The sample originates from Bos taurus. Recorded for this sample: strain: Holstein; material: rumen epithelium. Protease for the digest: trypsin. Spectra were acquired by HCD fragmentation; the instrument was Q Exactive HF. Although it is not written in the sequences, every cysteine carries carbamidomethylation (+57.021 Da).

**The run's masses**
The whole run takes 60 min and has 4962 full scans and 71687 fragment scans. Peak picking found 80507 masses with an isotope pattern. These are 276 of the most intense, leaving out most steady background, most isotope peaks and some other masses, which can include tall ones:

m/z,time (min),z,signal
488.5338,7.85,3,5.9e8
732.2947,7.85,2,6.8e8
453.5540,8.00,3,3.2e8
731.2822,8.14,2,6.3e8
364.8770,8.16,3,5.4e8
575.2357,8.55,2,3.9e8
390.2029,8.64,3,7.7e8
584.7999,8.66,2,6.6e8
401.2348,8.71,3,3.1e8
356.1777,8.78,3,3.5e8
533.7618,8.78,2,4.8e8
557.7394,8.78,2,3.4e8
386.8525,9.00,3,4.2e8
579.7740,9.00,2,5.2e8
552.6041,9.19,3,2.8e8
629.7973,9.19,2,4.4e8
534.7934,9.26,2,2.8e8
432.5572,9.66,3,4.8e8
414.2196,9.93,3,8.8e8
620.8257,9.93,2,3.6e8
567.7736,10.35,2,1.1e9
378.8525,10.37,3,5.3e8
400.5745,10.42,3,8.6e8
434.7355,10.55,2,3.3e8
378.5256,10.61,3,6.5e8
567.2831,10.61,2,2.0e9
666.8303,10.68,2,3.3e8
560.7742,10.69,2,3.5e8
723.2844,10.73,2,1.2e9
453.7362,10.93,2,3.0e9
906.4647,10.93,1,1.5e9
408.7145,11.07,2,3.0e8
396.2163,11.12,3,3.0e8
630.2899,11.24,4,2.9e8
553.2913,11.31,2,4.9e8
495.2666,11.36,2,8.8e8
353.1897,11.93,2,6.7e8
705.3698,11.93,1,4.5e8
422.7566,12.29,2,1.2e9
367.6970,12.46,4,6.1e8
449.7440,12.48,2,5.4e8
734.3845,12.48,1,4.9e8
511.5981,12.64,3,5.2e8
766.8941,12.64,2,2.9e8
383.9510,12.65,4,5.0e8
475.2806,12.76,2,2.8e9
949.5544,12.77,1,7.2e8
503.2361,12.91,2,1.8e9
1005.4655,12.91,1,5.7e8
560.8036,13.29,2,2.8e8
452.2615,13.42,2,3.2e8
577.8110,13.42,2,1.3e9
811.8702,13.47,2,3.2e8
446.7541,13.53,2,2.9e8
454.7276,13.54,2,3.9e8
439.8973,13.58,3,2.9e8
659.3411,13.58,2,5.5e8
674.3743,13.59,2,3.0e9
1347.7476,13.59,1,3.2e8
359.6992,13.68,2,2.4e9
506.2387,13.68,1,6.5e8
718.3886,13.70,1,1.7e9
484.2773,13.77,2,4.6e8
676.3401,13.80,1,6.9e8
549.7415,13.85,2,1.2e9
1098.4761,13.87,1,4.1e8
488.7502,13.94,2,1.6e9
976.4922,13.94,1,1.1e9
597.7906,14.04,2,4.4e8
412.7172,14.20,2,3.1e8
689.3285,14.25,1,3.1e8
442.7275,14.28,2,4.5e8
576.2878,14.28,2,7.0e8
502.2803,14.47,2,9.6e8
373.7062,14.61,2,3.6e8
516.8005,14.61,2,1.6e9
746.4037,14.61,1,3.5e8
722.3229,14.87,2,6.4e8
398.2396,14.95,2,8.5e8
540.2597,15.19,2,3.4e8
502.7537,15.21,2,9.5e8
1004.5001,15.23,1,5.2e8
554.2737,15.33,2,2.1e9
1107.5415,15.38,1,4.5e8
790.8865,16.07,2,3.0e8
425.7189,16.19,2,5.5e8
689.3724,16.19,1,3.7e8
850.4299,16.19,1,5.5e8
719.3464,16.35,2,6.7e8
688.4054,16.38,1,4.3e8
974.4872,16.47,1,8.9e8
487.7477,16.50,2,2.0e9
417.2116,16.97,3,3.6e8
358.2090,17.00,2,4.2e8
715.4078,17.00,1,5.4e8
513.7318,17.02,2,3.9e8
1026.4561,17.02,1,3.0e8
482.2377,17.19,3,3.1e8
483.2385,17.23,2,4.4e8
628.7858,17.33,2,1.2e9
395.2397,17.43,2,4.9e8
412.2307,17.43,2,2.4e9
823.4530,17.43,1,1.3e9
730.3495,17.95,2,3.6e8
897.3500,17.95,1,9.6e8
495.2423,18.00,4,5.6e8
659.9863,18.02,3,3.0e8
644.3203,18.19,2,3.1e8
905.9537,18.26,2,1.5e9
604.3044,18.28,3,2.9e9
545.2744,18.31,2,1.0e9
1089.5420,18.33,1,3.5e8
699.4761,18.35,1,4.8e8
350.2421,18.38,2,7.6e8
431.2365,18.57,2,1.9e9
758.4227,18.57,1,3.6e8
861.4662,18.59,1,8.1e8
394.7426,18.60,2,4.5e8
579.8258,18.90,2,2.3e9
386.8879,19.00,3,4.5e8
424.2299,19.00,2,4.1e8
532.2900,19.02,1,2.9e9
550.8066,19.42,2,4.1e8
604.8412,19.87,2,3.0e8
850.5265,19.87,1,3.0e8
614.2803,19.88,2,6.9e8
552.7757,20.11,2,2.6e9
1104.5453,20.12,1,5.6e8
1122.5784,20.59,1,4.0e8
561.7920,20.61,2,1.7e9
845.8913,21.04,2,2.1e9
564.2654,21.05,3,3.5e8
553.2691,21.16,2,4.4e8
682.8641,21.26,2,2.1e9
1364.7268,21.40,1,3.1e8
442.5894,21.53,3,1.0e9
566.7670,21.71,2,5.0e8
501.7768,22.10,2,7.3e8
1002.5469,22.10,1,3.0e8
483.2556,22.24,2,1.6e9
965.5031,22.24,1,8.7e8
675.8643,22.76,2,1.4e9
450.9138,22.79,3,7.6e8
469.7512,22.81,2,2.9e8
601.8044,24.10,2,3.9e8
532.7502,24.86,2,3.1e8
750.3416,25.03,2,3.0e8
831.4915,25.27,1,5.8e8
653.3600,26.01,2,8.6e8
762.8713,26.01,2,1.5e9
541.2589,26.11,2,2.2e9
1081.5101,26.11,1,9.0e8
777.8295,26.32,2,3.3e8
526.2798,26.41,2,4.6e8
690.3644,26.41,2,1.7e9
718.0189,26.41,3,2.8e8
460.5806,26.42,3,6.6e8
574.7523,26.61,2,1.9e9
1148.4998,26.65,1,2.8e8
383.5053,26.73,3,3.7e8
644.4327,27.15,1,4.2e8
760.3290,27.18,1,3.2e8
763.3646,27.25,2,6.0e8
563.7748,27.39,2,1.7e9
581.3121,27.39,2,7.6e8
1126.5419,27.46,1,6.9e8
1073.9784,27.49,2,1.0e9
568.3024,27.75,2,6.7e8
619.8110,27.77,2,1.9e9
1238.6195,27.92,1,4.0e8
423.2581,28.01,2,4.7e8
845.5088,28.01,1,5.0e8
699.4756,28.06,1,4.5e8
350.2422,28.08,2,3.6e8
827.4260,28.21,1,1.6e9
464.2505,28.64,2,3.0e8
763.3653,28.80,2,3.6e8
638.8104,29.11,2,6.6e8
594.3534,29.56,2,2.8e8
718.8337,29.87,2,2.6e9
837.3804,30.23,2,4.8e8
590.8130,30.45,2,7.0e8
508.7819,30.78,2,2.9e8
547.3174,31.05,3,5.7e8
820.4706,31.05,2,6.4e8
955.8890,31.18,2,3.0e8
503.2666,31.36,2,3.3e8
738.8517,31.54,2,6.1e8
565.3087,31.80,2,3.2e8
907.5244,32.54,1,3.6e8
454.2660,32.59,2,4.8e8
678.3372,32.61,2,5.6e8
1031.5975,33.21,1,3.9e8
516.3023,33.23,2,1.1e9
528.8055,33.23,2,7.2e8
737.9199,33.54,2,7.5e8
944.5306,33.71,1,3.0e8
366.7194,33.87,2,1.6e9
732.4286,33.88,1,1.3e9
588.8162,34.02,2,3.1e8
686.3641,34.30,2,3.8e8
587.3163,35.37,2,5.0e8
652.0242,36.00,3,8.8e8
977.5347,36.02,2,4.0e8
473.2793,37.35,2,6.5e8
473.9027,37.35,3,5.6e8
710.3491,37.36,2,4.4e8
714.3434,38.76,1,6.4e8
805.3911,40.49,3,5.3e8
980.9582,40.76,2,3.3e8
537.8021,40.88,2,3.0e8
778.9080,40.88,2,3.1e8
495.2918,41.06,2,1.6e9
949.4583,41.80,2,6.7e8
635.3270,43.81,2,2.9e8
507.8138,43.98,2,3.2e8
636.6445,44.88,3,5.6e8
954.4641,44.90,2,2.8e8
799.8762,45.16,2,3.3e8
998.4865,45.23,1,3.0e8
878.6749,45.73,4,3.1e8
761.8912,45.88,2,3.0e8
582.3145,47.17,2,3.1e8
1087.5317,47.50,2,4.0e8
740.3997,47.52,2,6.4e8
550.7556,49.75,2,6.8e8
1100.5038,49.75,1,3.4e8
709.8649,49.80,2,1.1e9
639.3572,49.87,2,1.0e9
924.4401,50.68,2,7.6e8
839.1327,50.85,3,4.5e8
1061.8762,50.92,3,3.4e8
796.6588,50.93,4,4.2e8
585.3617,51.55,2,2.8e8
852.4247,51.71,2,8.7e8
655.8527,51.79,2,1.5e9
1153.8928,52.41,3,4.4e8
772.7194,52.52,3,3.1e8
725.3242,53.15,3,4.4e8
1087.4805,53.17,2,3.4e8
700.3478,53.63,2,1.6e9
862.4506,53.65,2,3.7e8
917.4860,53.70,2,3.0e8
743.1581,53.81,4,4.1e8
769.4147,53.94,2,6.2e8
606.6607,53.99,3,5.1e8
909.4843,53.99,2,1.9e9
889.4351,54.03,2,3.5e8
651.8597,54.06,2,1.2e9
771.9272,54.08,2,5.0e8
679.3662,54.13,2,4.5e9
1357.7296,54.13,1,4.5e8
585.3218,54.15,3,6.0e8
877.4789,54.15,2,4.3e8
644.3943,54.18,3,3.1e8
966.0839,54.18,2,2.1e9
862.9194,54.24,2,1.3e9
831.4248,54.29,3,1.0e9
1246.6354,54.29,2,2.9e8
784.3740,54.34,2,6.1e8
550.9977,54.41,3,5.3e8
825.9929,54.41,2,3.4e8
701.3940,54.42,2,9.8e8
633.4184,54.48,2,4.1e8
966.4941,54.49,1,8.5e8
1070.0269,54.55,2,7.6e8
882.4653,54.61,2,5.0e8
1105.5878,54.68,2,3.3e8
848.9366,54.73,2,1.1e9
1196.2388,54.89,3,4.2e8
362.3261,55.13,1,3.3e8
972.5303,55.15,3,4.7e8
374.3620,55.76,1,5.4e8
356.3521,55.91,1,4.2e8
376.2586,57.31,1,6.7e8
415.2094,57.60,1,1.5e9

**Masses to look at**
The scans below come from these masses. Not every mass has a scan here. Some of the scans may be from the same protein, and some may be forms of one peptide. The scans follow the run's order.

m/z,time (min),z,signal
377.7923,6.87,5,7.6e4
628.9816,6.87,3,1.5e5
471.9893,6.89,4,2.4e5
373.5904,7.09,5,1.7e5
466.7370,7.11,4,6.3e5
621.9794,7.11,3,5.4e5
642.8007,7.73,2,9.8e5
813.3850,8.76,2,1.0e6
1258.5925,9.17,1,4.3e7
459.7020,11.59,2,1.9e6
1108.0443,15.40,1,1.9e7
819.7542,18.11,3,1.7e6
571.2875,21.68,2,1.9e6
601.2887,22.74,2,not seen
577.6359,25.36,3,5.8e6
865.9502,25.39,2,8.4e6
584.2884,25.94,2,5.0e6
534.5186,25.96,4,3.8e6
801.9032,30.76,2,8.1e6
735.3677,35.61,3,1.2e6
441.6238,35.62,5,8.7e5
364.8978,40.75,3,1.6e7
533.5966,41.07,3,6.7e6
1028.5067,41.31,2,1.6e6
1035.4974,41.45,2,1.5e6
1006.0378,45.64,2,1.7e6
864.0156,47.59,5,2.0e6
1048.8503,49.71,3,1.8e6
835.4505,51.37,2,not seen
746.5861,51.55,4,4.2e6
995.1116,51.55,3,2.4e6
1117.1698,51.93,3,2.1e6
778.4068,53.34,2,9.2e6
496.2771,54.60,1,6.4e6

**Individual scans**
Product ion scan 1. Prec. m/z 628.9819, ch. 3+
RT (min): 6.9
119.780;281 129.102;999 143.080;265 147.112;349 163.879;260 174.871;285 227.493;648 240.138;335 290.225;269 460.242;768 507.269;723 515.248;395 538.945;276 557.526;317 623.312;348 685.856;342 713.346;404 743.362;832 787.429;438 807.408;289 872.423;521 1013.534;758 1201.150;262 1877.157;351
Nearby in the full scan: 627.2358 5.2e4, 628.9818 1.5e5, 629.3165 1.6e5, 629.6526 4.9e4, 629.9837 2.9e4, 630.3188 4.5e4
Candidate: AAEKDGGDKPEAQKPSEK 90%
Source protein: Hypoxia up-regulated protein 1 (HYOU1, A0A3Q1MJM1)
Ions assigned:
- 129.102: y1-H2O
- 143.080: b2
- 147.112: y1
- 460.242: y4
- 507.269: y9(2+)
- 515.248: b5
- 623.312: precursor-NH3(3+)
- 685.856: y13(2+)
- 713.346: b14(2+)
- 743.362: y14(2+)
- 787.429: y7
- 807.408: y15(2+)
- 872.423: b9
- 1013.534: y9

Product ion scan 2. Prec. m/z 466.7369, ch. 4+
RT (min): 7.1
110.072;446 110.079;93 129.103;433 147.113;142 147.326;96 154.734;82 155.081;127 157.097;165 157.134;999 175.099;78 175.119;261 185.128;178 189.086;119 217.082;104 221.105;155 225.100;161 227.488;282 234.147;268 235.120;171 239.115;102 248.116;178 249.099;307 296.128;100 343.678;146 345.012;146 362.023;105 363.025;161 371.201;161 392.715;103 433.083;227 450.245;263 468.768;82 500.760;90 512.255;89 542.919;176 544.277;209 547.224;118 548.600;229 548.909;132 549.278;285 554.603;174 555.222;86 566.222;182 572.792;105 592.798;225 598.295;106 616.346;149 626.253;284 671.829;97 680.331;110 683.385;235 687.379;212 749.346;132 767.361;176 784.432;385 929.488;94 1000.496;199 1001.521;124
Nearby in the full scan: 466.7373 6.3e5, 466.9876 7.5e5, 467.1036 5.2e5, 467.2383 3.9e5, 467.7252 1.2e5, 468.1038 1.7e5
Candidate: ALQHTESPSETSKPHSK 99%
Source protein: E3 ubiquitin-protein ligase TRIP12 (TRIP12, E1B7Q7)
Ions assigned:
- 110.072: H immonium
- 129.103: y1-H2O
- 147.113: y1
- 157.134: a2
- 185.128: b2
- 189.086: TS internal
- 217.082: ES internal
- 221.105: HT-H2O internal
- 225.100: HS internal
- 234.147: y2
- 235.120: PH internal
- 239.115: HT internal
- 371.201: y3
- 392.715: y7(2+)
- 450.245: b4
- 500.760: y9(2+)
- 549.278: y10(2+)
- 592.798: y11(2+)
- 598.295: y16(3+)
- 680.331: b6
- 683.385: y6
- 749.346: b7-H2O
- 767.361: b7
- 784.432: y7
- 1000.496: y9

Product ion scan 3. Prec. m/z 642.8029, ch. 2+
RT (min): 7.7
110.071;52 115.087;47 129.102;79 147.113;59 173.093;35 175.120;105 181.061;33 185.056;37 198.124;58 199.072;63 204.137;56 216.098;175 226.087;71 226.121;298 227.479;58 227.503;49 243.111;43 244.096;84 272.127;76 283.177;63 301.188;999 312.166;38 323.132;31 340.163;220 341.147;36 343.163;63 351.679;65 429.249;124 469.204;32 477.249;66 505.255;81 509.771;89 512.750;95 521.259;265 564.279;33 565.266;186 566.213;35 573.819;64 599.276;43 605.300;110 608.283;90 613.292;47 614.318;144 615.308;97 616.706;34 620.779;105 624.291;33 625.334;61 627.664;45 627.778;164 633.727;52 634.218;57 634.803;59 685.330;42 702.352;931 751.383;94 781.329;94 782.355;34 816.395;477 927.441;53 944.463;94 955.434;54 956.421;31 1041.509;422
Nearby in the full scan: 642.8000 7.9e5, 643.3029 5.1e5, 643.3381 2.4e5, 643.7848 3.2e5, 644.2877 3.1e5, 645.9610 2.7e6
Candidate: NEPQNPGANSTR 99%
Source protein: Ras-related protein Rab-5A (RAB5A, Q0IIG7)
Ions assigned:
- 175.120: y1
- 198.124: PQ-CO internal
- 216.098: a2
- 226.121: PQ internal
- 243.111: QN internal
- 244.096: b2
- 323.132: b3-H2O
- 340.163: PQN internal
- 341.147: b3
- 343.163: y7-NH3(2+)
- 351.679: y7(2+)
- 469.204: b4
- 477.249: y4
- 512.750: y10-NH3(2+)
- 521.259: y10(2+)
- 566.213: b5-NH3
- 605.300: y6
- 685.330: y7-NH3
- 702.352: y7
- 816.395: y8
- 927.441: y9-NH3
- 944.463: y9
- 1041.509: y10

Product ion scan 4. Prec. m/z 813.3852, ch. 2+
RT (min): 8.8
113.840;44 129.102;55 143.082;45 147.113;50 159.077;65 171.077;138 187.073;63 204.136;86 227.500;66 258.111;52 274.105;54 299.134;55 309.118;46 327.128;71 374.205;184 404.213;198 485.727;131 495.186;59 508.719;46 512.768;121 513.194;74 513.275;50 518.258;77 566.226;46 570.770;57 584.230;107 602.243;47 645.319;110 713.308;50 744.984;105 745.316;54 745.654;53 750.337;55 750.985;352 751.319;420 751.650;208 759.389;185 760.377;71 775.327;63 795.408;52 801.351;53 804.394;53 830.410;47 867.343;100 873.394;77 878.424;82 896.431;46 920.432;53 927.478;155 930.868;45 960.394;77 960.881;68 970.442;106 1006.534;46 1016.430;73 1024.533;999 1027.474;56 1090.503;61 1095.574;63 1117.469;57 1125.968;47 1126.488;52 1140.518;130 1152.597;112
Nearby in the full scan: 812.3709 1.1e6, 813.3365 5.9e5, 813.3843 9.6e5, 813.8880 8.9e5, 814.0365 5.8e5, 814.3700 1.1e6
Candidate: EAGSEGAPPAPEEEKK 99%
Source protein: Hypoxia up-regulated protein 1 (HYOU1, A0A3Q1MJM1)
Ions assigned:
- 129.102: y1-H2O
- 147.113: y1
- 258.111: b3
- 274.105: GSE internal
- 327.128: b4-H2O
- 512.768: y9(2+)
- 513.194: b6-H2O
- 584.230: b7-H2O
- 602.243: b7
- 645.319: y5-NH3
- 759.389: y6
- 804.394: precursor-H2O(2+)
- 927.478: y8
- 1006.534: y9-H2O
- 1024.533: y9
- 1095.574: y10
- 1152.597: y11

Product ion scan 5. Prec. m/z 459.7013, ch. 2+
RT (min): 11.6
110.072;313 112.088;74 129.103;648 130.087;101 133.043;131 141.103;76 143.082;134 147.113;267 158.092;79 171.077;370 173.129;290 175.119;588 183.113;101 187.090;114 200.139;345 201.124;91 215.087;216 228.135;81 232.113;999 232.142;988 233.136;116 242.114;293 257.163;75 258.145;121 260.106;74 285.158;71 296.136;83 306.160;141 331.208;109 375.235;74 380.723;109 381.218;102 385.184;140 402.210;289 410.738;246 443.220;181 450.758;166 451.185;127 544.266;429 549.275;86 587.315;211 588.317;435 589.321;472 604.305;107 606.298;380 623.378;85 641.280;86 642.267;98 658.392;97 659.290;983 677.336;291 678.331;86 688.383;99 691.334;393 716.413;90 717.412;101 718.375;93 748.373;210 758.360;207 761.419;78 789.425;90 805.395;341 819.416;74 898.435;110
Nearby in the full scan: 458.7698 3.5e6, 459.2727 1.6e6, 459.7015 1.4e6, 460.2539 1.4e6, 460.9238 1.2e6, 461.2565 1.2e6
Candidate: CVHSQCK 30%; else something else 70%
Source protein: NFX1-type zinc finger-containing protein 1 (ZNFX1, E1BN24), if the peptide is right
Ions assigned:
- 110.072: H immonium
- 129.103: y1-H2O
- 130.087: y1-NH3
- 133.043: a1
- 147.113: y1
- 232.113: a2
- 260.106: b2
- 451.185: precursor-NH3(2+)
- 641.280: y5-H2O
- 642.267: y5-NH3
- 659.290: y5
- 758.360: y6

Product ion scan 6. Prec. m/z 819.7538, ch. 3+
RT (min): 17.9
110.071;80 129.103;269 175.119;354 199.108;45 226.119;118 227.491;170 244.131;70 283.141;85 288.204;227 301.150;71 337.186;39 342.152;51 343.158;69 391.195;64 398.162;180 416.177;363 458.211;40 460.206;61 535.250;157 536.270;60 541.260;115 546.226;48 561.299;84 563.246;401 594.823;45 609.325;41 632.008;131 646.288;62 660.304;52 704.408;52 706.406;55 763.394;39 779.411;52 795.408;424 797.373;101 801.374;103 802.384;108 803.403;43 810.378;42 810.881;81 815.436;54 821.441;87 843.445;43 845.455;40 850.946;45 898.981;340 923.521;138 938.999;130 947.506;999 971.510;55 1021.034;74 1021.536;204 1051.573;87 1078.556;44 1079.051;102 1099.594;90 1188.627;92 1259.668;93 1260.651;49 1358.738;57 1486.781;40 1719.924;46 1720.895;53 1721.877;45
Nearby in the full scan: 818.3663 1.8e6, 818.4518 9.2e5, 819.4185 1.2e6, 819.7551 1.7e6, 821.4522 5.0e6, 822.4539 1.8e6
Candidate: GDKDFPPAAAQVAHQKPHASIDR with an M+1 precursor 99%
Source protein: Death-associated protein 1 (DAP, Q5EAE6)
Ions assigned:
- 110.071: H immonium
- 175.119: y1
- 244.131: DK internal
- 283.141: b3-H2O
- 301.150: b3
- 337.186: PPAA internal
- 391.195: KDF internal
- 398.162: b4-H2O
- 416.177: b4
- 535.250: a5
- 541.260: b11-NH3(2+)
- 546.226: b5-NH3
- 561.299: y5
- 563.246: b5
- 594.823: y10(2+)
- 660.304: b6
- 779.411: y14(2+)
- 795.408: y7
- 810.378: b8-H2O
- 898.981: y17(2+)
- 923.521: y8
- 938.999: y18-NH3(2+)
- 947.506: y18(2+)
- 1021.034: y19(2+)
- 1021.536: y19(2+) iso1
- 1051.573: y9
- 1078.556: y20(2+)
- 1079.051: y20(2+) iso1
- 1188.627: y10
- 1259.668: y11
- 1358.738: y12
- 1486.781: y13

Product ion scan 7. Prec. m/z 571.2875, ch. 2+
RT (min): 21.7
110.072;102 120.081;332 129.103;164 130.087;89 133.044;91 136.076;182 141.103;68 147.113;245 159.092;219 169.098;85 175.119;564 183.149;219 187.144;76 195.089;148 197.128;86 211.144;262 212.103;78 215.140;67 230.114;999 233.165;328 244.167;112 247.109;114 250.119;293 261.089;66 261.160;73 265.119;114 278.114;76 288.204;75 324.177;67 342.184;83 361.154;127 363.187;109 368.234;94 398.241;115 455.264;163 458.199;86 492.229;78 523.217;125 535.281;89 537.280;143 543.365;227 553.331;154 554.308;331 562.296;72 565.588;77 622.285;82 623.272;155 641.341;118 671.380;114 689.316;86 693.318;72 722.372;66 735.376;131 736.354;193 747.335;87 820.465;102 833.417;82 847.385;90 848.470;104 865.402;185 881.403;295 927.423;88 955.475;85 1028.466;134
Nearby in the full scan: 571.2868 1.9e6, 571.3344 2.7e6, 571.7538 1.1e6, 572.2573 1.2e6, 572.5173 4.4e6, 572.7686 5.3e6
Candidate: LFSTAVCESK 90%
Source protein: N-alpha-acetyltransferase 15, NatA auxiliary subunit (NAA15, A0AAA9RY84)
Ions assigned:
- 120.081: F immonium
- 129.103: y1-H2O
- 130.087: y1-NH3
- 133.044: C(cam) immonium
- 147.113: y1
- 233.165: a2
- 261.160: b2
- 363.187: y3
- 523.217: y4
- 622.285: y5
- 693.318: y6
- 881.403: y8
- 1028.466: y9

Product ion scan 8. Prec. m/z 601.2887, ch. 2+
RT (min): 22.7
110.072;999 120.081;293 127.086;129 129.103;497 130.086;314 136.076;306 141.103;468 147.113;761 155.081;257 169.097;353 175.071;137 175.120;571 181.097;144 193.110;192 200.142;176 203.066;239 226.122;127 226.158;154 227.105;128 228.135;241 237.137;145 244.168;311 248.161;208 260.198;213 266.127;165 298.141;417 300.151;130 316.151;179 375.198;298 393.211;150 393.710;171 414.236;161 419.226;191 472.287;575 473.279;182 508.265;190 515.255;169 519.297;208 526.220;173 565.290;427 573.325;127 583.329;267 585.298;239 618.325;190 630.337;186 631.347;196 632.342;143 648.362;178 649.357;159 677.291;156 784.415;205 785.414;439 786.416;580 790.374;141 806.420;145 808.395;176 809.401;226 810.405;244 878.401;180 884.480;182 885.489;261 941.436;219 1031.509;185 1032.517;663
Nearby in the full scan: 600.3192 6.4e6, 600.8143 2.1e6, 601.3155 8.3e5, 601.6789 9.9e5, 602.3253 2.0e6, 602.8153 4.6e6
Candidate: HMQEWLETK 90%
Source protein: Acylphosphatase-1 (ACYP1, P41500)
Ions assigned:
- 110.072: H immonium
- 129.103: y1-H2O
- 130.086: y1-NH3
- 147.113: y1
- 237.137: y4-NH3(2+)
- 248.161: y2

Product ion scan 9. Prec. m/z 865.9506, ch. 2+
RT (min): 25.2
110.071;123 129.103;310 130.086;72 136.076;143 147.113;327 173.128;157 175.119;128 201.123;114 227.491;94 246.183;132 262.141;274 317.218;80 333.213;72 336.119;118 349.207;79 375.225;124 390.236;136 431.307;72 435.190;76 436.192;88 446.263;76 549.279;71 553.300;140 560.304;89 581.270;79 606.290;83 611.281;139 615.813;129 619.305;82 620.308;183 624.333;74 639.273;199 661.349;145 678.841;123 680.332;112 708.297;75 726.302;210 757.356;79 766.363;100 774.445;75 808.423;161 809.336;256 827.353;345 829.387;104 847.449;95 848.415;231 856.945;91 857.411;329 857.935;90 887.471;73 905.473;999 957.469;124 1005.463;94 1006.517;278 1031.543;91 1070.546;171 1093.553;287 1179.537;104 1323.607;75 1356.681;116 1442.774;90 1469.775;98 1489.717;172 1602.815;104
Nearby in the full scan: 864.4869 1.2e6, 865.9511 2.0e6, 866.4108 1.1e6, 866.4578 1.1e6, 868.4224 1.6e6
Candidate: KLGGSQEEQITNAIDK 99%
Source protein: Transaldolase (TALDO1, Q2TBL6)
Ions assigned:
- 129.103: y1-H2O
- 130.086: y1-NH3
- 147.113: y1
- 262.141: y2
- 375.225: y3
- 446.263: y4
- 560.304: y5
- 661.349: y6
- 678.841: b13(2+)
- 774.445: y7
- 856.945: precursor-H2O(2+)
- 957.469: b9
- 1031.543: y9
- 1070.546: b10
- 1356.681: b13
- 1469.775: b14
- 1489.717: y14
- 1602.815: y15

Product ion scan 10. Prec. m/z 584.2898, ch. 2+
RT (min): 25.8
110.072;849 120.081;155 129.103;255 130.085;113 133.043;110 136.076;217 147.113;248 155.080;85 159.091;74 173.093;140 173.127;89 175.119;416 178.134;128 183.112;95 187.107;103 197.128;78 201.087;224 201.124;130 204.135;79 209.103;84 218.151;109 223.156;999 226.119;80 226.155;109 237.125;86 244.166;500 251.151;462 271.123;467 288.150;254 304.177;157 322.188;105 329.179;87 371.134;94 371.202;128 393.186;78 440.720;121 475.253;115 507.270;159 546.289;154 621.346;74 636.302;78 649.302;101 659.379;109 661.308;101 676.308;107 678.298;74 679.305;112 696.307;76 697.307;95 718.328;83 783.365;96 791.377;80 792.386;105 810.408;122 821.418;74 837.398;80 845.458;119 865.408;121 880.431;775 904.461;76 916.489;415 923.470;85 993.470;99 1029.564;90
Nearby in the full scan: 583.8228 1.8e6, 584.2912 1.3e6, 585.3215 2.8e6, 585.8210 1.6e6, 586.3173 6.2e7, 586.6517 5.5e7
Candidate: MRPFEGFQR 99%
Source protein: Heterogeneous nuclear ribonucleoprotein U like 1 (HNRNPUL1, F6Q807)
Ions assigned:
- 120.081: F immonium
- 175.119: y1
- 271.123: b2-NH3
- 288.150: b2
- 440.720: y7(2+)
- 507.270: y4
- 636.302: y5
- 661.308: b5
- 718.328: b6
- 783.365: y6
- 865.408: b7
- 880.431: y7
- 993.470: b8

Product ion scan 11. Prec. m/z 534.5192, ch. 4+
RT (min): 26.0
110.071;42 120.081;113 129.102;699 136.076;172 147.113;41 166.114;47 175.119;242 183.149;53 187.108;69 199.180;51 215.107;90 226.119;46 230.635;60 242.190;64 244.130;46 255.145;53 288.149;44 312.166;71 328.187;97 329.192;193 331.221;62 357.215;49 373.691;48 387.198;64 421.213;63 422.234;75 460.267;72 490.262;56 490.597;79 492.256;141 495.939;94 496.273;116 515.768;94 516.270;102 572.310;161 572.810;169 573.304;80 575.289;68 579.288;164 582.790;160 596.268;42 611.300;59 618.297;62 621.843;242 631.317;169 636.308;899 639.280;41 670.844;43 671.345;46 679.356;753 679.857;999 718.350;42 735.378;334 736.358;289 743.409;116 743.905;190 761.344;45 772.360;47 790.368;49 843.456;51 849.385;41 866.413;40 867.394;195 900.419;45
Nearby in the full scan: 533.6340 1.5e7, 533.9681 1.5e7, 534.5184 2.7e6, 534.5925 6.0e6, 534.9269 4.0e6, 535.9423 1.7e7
Candidate: QEAPTSFLPPEASQHKPDR 90%
Source protein: Heterogeneous nuclear ribonucleoprotein U like 1 (HNRNPUL1, F6Q807)
Ions assigned:
- 110.071: H immonium
- 120.081: F immonium
- 175.119: y1
- 387.198: y3
- 421.213: y11(3+)
- 582.790: y10(2+)
- 596.268: b6-H2O
- 631.317: y11(2+)
- 761.344: b7
- 866.413: b16-NH3(2+)
Further peaks fit a co-eluting peptide: IDKTDYMVGSYGPR (3+), giving y3 329.192, b3 357.215, y4 492.256, y5 579.288, y6 636.308, y7 735.378, b7 867.394

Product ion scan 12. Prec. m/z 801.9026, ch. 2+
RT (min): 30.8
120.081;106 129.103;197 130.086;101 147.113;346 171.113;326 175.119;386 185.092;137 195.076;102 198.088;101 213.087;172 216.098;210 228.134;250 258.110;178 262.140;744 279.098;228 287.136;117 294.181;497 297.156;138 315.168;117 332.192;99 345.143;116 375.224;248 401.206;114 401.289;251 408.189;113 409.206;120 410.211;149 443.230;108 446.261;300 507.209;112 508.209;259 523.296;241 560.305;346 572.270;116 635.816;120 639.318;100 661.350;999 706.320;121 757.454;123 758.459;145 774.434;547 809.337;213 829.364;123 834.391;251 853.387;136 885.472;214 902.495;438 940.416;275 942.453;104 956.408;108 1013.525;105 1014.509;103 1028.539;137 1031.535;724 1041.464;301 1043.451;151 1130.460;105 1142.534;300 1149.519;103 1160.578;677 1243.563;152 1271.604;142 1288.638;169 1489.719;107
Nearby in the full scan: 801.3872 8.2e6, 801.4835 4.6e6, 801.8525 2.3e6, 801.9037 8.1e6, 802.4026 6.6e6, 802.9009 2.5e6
Against scan 9, this peptide measures about 128.10 Da lighter. The peaks in common include scan 9's y2, y3, y4, y5, y6, y7, y9 and y14. Moved by the same mass: that scan's b9 to 829.364 (b8 here), b10 to 942.453 (b9 here).
Candidate: LGGSQEEQITNAIDK 99%
Source protein: Transaldolase (TALDO1, Q2TBL6)
Ions assigned:
- 129.103: y1-H2O
- 130.086: y1-NH3
- 147.113: y1
- 171.113: b2
- 198.088: SQ-H2O internal
- 216.098: SQ internal
- 228.134: b3
- 258.110: QE internal
- 262.140: y2
- 287.136: TNA internal
- 297.156: b4-H2O
- 315.168: b4
- 345.143: SQE internal
- 375.224: y3
- 443.230: b5
- 446.261: y4
- 560.305: y5
- 572.270: b6
- 635.816: y11-H2O(2+)
- 661.350: y6
- 774.434: y7
- 829.364: b8
- 885.472: y8-NH3
- 902.495: y8
- 942.453: b9
- 1013.525: y9-H2O
- 1014.509: y9-NH3
- 1031.535: y9
- 1160.578: y10
- 1271.604: y11-NH3
- 1288.638: y11
- 1489.719: y14

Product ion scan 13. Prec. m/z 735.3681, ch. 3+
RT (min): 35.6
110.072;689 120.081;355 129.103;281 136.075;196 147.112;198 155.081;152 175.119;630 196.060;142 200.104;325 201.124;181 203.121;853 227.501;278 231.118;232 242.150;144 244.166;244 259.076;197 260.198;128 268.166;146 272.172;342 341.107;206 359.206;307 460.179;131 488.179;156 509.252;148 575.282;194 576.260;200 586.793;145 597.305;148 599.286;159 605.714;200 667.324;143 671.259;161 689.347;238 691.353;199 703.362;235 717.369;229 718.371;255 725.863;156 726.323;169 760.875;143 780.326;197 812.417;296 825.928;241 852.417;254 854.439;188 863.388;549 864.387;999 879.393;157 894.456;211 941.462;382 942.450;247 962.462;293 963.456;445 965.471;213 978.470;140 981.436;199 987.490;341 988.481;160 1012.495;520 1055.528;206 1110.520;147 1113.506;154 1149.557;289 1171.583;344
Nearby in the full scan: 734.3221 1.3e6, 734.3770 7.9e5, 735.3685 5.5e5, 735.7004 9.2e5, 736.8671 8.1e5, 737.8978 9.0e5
Candidate: MVADHLQFLHAECHNIIR 99%
Source protein: Cullin-2 (CUL2, Q08DE9)
Ions assigned:
- 110.072: H immonium
- 120.081: F immonium
- 175.119: y1
- 203.121: a2
- 231.118: b2
- 575.282: y9(2+)
- 667.324: b6
- 760.875: y12-NH3(2+)
- 812.417: y6
- 825.928: y13(2+)
- 894.456: y14(2+)
- 941.462: y7
- 942.450: b8
- 987.490: y16(2+)
- 1012.495: y8
- 1055.528: b9
- 1149.557: y9

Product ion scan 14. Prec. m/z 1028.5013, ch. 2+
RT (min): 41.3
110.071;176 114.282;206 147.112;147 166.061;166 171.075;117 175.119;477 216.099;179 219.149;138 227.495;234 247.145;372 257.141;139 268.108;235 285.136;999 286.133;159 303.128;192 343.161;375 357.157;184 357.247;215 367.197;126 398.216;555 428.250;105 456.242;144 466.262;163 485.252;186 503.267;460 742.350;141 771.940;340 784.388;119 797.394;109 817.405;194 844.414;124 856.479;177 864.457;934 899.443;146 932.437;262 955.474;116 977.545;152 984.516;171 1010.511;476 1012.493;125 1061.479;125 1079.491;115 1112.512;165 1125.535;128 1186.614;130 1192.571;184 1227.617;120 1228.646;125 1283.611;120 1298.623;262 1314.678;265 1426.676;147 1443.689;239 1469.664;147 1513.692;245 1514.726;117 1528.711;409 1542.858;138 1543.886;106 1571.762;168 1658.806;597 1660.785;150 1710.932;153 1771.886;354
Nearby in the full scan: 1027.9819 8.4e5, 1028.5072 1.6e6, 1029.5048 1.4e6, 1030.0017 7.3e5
Candidate: FHLSQESSYIPTQYSLR 90%
Source protein: Delta(14)-sterol reductase LBR (LBR, A0AAA9TNW6)
Ions assigned:
- 110.071: H immonium
- 175.119: y1
- 216.099: SQ internal
- 257.141: a2
- 285.136: b2
- 398.216: b3
- 485.252: b4
- 742.350: b6
- 864.457: y7
- 932.437: b16-H2O(2+)
- 977.545: y8
- 1061.479: b9-H2O
- 1079.491: b9
- 1192.571: b10
- 1227.617: y10
- 1314.678: y11
- 1426.676: y12-NH3
- 1443.689: y12
- 1571.762: y13
- 1658.806: y14
- 1771.886: y15

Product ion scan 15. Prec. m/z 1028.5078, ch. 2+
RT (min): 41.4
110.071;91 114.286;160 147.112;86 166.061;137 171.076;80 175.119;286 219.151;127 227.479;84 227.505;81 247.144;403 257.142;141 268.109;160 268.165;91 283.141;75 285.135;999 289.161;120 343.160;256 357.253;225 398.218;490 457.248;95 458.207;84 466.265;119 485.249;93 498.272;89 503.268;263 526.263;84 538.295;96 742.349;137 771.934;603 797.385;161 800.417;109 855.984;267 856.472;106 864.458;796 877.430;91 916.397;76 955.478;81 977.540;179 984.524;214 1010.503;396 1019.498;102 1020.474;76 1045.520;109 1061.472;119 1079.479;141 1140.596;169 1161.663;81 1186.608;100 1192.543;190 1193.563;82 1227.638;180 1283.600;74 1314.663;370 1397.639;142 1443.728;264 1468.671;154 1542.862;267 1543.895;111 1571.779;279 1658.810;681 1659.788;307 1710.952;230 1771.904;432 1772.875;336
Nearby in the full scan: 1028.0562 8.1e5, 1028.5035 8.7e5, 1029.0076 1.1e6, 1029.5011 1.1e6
Same precursor as scan 14 and at about the same time. The peaks in common include scan 14's y1, y7, y8, y10, y11, y13, y14 and y15.
Candidate: FHLSQESSYIPTQYSLR 99%
Source protein: Delta(14)-sterol reductase LBR (LBR, A0AAA9TNW6)
Ions assigned:
- 110.071: H immonium
- 175.119: y1
- 257.142: a2
- 285.135: b2
- 398.218: b3
- 485.249: b4
- 538.295: y4
- 742.349: b6
- 864.458: y7
- 877.430: y15-H2O(2+)
- 977.540: y8
- 1019.498: precursor-H2O(2+)
- 1061.472: b9-H2O
- 1079.479: b9
- 1140.596: y9
- 1192.543: b10
- 1227.638: y10
- 1314.663: y11
- 1443.728: y12
- 1571.779: y13
- 1658.810: y14
- 1771.904: y15

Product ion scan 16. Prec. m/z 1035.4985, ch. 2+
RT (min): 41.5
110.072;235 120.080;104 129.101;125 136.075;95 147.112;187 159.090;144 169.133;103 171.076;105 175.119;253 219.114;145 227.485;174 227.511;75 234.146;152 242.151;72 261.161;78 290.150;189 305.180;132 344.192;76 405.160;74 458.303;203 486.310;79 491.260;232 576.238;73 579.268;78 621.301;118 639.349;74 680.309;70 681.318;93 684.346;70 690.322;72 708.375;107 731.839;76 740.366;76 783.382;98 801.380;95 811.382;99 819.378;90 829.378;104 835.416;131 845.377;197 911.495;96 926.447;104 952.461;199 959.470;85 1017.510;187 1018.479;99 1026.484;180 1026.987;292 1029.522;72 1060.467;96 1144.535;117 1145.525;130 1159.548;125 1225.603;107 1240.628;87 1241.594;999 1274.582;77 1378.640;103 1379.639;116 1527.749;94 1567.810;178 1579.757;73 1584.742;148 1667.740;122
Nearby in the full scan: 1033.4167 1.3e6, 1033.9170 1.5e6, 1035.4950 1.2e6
Candidate: AFAIDSSHPWLHECMIR 90%
Source protein: N-alpha-acetyltransferase 15, NatA auxiliary subunit (NAA15, A0AAA9RY84)
Ions assigned:
- 110.072: H immonium
- 120.080: F immonium
- 159.090: W immonium
- 175.119: y1
- 219.114: b2
- 290.150: b3
- 405.160: CMI internal
- 579.268: y4
- 621.301: y9(2+)
- 681.318: y10-NH3(2+)
- 811.382: b8-H2O
- 829.378: b8
- 845.377: y6
- 926.447: b9
- 1026.484: precursor-H2O(2+)
- 1026.987: precursor-NH3(2+)
- 1144.535: y8
- 1225.603: b11
- 1241.594: y9
- 1378.640: y10
- 1379.639: y10 iso1
- 1667.740: y13

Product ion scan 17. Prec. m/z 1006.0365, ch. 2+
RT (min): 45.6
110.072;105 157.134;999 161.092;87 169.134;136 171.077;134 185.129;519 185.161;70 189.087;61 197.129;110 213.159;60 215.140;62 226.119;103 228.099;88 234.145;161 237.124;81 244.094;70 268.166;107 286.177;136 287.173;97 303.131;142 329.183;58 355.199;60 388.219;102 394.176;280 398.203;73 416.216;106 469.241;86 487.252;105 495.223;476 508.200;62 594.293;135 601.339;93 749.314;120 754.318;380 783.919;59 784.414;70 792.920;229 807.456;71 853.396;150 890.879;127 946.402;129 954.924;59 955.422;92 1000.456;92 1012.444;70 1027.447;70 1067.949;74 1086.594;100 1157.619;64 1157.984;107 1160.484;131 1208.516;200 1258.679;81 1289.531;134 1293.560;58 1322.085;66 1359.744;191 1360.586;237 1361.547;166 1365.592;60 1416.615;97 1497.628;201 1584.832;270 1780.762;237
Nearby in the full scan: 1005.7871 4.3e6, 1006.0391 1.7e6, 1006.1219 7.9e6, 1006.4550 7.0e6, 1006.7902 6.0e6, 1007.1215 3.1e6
Candidate: MVPVPQTTAGTVLDGVNVGR 90%
Source protein: Supervillin (SVIL, O46385)
Ions assigned:
- 601.339: y6
- 783.919: y16-H2O(2+)
- 784.414: y16-NH3(2+)
- 792.920: y16(2+)
- 1086.594: y11
- 1157.619: y12
- 1258.679: y13
- 1359.744: y14
- 1584.832: y16

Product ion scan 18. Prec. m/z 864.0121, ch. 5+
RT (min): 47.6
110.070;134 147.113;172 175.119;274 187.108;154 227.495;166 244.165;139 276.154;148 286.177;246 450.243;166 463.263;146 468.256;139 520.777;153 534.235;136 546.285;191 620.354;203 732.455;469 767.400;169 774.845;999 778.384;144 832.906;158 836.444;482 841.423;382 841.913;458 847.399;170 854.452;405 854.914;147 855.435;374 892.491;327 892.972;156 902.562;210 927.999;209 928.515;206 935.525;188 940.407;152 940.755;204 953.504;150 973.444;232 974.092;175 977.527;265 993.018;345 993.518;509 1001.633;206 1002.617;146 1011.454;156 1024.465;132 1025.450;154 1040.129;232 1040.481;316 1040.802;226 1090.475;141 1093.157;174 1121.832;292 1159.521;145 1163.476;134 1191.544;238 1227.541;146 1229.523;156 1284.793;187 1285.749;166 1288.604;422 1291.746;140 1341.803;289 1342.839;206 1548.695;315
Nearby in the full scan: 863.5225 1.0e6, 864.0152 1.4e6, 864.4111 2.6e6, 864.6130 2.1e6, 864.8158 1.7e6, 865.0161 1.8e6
Candidate: VNVHGIFSVSSASLVEVHKFEENEEPMETDQNAKEEEK 90%
Source protein: Heat shock 70 kDa protein 4 (HSPA4, E1BBY7)
Ions assigned:
- 110.070: H immonium
- 147.113: y1
- 276.154: y2
- 450.243: b4
- 468.256: b9-H2O(2+)
- 520.777: b10(2+)
- 534.235: y4
- 620.354: b6
- 774.845: y13(2+)
- 836.444: b8-H2O
- 854.452: b8
- 935.525: b9-H2O
- 940.407: y23(3+)
- 953.504: b9
- 973.444: y24(3+)
- 1025.450: y17(2+)
- 1040.129: y26(3+)
- 1121.832: y29(3+)
- 1163.476: y19(2+)
- 1191.544: y10
- 1227.541: y20(2+)
- 1548.695: y13

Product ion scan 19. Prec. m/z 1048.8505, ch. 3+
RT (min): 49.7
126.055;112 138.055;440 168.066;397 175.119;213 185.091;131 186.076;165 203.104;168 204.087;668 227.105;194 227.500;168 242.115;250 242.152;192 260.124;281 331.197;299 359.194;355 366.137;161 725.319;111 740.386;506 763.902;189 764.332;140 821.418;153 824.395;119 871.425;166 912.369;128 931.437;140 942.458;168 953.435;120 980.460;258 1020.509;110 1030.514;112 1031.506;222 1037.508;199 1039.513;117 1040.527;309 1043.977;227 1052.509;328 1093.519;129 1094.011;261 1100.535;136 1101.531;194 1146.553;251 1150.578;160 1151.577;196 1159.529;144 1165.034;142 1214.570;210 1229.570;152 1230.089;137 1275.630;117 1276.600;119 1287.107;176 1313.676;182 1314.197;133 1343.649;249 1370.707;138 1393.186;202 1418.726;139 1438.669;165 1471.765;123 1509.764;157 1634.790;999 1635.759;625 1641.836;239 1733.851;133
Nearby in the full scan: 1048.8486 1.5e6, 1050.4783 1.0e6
Candidate: TTGVVLDSGDGVTHAVPVYEGFAMPHSIMR with an M+1 precursor 99%
Source protein: Beta-centractin (ACTR1B, A4IFE3)
Ions assigned:
- 175.119: y1
- 185.091: b2-H2O
- 203.104: b2
- 242.115: b3-H2O
- 260.124: b3
- 331.197: a4
- 359.194: b4
- 740.386: y6
- 871.425: y7
- 942.458: y8
- 1101.531: b12
- 1146.553: y10
- 1229.570: y23(2+)
- 1287.107: y24(2+)
- 1343.649: y25(2+)
- 1393.186: y26(2+)
- 1438.669: y12
- 1509.764: b16
- 1634.790: y14
- 1733.851: y15

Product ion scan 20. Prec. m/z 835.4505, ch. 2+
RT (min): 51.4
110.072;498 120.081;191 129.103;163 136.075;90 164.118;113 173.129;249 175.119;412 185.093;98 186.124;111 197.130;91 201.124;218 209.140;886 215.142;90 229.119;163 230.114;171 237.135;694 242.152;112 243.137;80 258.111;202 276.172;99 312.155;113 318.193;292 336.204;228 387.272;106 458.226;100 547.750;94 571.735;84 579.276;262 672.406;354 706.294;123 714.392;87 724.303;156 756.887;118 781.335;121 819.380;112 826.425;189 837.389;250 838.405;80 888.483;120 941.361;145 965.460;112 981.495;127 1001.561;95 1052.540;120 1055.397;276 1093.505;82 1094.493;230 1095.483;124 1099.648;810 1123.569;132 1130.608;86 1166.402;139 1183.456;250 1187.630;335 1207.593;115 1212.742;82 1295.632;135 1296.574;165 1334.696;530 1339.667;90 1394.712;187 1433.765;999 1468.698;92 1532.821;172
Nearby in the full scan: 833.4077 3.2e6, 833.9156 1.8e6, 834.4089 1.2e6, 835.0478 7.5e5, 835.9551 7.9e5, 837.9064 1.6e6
Candidate: HVVFGEITDGLDVLR 99%
Source protein: Peptidyl-prolyl cis-trans isomerase E (PPIE, A4FV72)
Ions assigned:
- 110.072: H immonium
- 120.081: F immonium
- 175.119: y1
- 197.130: IT-H2O internal
- 201.124: LD-CO internal
- 209.140: a2
- 215.142: IT internal
- 229.119: LD internal
- 237.135: b2
- 243.137: EI internal
- 318.193: b3-H2O
- 336.204: b3
- 387.272: y3
- 672.406: y6
- 888.483: y8
- 1001.561: y9
- 1130.608: y10
- 1187.630: y11
- 1334.696: y12
- 1433.765: y13

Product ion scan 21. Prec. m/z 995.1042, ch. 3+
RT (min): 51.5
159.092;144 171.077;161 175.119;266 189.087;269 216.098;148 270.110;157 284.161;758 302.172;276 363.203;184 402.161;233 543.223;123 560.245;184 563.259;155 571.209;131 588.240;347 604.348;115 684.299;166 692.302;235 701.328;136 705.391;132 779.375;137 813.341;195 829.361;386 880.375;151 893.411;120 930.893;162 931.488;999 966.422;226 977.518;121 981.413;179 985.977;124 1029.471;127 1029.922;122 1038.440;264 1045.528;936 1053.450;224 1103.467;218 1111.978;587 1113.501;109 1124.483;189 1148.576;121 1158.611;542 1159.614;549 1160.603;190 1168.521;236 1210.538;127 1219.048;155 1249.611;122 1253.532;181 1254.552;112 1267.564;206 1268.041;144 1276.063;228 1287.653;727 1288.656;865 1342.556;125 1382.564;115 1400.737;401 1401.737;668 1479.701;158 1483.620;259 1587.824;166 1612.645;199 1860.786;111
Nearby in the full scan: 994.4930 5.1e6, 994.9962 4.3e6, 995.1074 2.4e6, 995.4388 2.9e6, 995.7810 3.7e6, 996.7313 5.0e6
Candidate: STLMNTLFNTTFETEEASHHEECVR 90%
Source protein: Septin-8 (SEPTIN8, Q0VCP4)
Ions assigned:
- 171.077: b2-H2O
- 175.119: y1
- 189.087: b2
- 216.098: NT internal
- 284.161: b3-H2O
- 302.172: b3
- 563.259: y4
- 692.302: y5
- 829.361: y6
- 880.375: y14(2+)
- 930.893: y15(2+)
- 966.422: y7
- 981.413: y16(2+)
- 1029.922: y17-NH3(2+)
- 1038.440: y17(2+)
- 1053.450: y8
- 1103.467: y18-NH3(2+)
- 1111.978: y18(2+)
- 1124.483: y9
- 1168.521: y19(2+)
- 1210.538: y20-NH3(2+)
- 1219.048: y20(2+)
- 1253.532: y10
- 1267.564: y21-NH3(2+)
- 1276.063: y21(2+)
- 1382.564: y11
- 1483.620: y12
- 1612.645: y13
- 1860.786: y15

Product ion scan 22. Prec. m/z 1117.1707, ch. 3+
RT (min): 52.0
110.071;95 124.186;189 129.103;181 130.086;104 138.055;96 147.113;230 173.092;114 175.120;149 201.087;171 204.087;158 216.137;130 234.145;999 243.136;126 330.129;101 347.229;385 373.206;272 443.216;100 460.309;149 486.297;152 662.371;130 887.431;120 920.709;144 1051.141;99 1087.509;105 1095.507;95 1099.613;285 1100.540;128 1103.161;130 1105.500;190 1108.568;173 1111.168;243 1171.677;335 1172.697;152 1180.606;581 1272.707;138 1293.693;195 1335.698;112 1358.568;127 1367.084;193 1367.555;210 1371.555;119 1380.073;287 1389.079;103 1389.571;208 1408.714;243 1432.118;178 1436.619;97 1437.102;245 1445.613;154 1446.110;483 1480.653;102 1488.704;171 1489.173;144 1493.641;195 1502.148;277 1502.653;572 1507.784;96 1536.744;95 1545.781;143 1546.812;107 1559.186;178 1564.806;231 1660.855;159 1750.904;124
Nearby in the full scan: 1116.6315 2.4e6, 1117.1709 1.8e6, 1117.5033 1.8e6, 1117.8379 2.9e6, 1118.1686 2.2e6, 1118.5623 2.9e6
Candidate: EAESCDCLQGFQLTHSLGGGTGSGMGTLLISK + a potassium ion in place of a proton (+37.956 Da) (site open) 40%; else something else 60%
Source protein: Tubulin beta-5 chain (TUBB5, Q2KJD0) (or a close relative), if the peptide is right
Ions assigned:
- 110.071: H immonium
- 129.103: y1-H2O
- 130.086: y1-NH3
- 147.113: y1
- 173.092: a2
- 201.087: b2
- 216.137: y2-H2O
- 234.145: y2
- 330.129: b3
- 347.229: y3
- 460.309: y4
- 1111.168: precursor-H2O(3+)
- 1335.698: y15
- 1380.073: b27-H2O(2+)
- 1437.102: b28-NH3(2+)
- 1445.613: b28(2+)
- 1446.110: b28(2+) iso1
- 1493.641: b29-NH3(2+)
- 1502.148: b29(2+)
- 1502.653: b29(2+) iso1

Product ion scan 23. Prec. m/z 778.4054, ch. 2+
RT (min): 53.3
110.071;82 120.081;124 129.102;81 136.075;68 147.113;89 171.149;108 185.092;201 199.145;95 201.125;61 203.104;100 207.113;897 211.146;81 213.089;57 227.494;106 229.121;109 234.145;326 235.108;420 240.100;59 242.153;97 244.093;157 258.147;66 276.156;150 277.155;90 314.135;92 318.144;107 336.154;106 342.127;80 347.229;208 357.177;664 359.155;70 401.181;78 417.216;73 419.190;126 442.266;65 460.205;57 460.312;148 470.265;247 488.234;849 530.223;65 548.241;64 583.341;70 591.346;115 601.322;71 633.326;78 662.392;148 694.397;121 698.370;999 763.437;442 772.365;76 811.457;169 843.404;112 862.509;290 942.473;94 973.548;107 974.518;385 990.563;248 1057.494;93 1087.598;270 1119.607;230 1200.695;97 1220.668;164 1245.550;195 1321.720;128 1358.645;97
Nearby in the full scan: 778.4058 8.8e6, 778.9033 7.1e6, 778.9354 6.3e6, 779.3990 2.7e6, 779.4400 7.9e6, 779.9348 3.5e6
Candidate: SFTTEQVTAMLLSK 99%
Source protein: Heat shock 70 kDa protein 4 (HSPA4, E1BBY7)
Ions assigned:
- 120.081: F immonium
- 129.102: y1-H2O
- 147.113: y1
- 207.113: a2
- 234.145: y2
- 235.108: b2
- 318.144: b3-H2O
- 336.154: b3
- 347.229: y3
- 359.155: TEQ internal
- 417.216: TAML internal
- 419.190: b4-H2O
- 460.205: TTEQ internal
- 460.312: y4
- 548.241: b5-H2O
- 591.346: y5
- 662.392: y6
- 763.437: y7
- 862.509: y8
- 973.548: y9-NH3
- 990.563: y9
- 1119.607: y10
- 1220.668: y11
Further peaks fit a co-eluting peptide: LDQLIYIPLPDEK (2+), giving b2 229.121, y2 276.156, b3 357.177, y4 488.234, b5 583.341, y5 601.322, y6 698.370, y7 811.457, y8 974.518, y9 1087.598

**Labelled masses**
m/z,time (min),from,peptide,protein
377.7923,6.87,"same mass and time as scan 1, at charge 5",AAEKDGGDKPEAQKPSEK,HYOU1
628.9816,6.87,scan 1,AAEKDGGDKPEAQKPSEK,HYOU1
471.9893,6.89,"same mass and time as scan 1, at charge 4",AAEKDGGDKPEAQKPSEK,HYOU1
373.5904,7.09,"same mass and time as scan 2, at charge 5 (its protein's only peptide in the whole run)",ALQHTESPSETSKPHSK,TRIP12 (rests on one peptide)
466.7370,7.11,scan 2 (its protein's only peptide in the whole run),ALQHTESPSETSKPHSK,TRIP12 (rests on one peptide)
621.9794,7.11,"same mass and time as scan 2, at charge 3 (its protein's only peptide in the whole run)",ALQHTESPSETSKPHSK,TRIP12 (rests on one peptide)
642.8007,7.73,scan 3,NEPQNPGANSTR,RAB5A
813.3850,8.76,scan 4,EAGSEGAPPAPEEEKK,HYOU1
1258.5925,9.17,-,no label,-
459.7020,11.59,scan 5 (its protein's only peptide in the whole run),CVHSQCK (only a guess),"ZNFX1, if the peptide is right (rests on one peptide)"
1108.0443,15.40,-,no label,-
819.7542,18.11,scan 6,GDKDFPPAAAQVAHQKPHASIDR with an M+1 precursor,DAP
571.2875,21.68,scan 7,LFSTAVCESK,NAA15
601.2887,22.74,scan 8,HMQEWLETK,ACYP1
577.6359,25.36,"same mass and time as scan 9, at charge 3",KLGGSQEEQITNAIDK,TALDO1
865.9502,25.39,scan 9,KLGGSQEEQITNAIDK,TALDO1
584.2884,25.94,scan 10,MRPFEGFQR,HNRNPUL1
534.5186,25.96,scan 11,QEAPTSFLPPEASQHKPDR,HNRNPUL1
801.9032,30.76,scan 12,LGGSQEEQITNAIDK,TALDO1
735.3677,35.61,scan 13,MVADHLQFLHAECHNIIR,CUL2
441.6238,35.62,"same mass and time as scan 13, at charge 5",MVADHLQFLHAECHNIIR,CUL2
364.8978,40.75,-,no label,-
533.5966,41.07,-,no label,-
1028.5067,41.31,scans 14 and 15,FHLSQESSYIPTQYSLR,LBR
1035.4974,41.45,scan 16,AFAIDSSHPWLHECMIR,NAA15
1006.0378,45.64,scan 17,MVPVPQTTAGTVLDGVNVGR,SVIL
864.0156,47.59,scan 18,VNVHGIFSVSSASLVEVHKFEENEEPMETDQNAKEEEK,HSPA4
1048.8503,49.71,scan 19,TTGVVLDSGDGVTHAVPVYEGFAMPHSIMR with an M+1 precursor,ACTR1B
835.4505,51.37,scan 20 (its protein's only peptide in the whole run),HVVFGEITDGLDVLR,PPIE (rests on one peptide)
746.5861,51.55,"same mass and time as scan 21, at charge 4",STLMNTLFNTTFETEEASHHEECVR,SEPTIN8
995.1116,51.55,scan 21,STLMNTLFNTTFETEEASHHEECVR,SEPTIN8
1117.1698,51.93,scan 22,"EAESCDCLQGFQLTHSLGGGTGSGMGTLLISK, carrying a potassium ion in place of a proton (+37.956 Da) at an undetermined site (only a guess)","TUBB5 (or a close relative), if the peptide is right"
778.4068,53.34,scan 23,SFTTEQVTAMLLSK,HSPA4
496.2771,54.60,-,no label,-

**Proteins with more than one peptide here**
- Scans 1 and 4: 2 peptides of Hypoxia up-regulated protein 1 (HYOU1, A0A3Q1MJM1). These scans cover residues 699-716 and 718-733 of its 1049 residues.
- Scans 7 and 16: 2 peptides of N-alpha-acetyltransferase 15, NatA auxiliary subunit (NAA15, A0AAA9RY84). These scans cover residues 789-815 of its 957 residues.
- Scans 9 and 12: 2 peptides of Transaldolase (TALDO1, Q2TBL6). These scans cover residues 71-86 of its 337 residues.
- Scans 10 and 11: 2 peptides of Heterogeneous nuclear ribonucleoprotein U like 1 (HNRNPUL1, F6Q807). These scans cover residues 148-166 and 519-527 of its 869 residues.
- Scans 18 and 23: 2 peptides of Heat shock 70 kDa protein 4 (HSPA4, E1BBY7). These scans cover residues 111-124 and 484-521 of its 840 residues.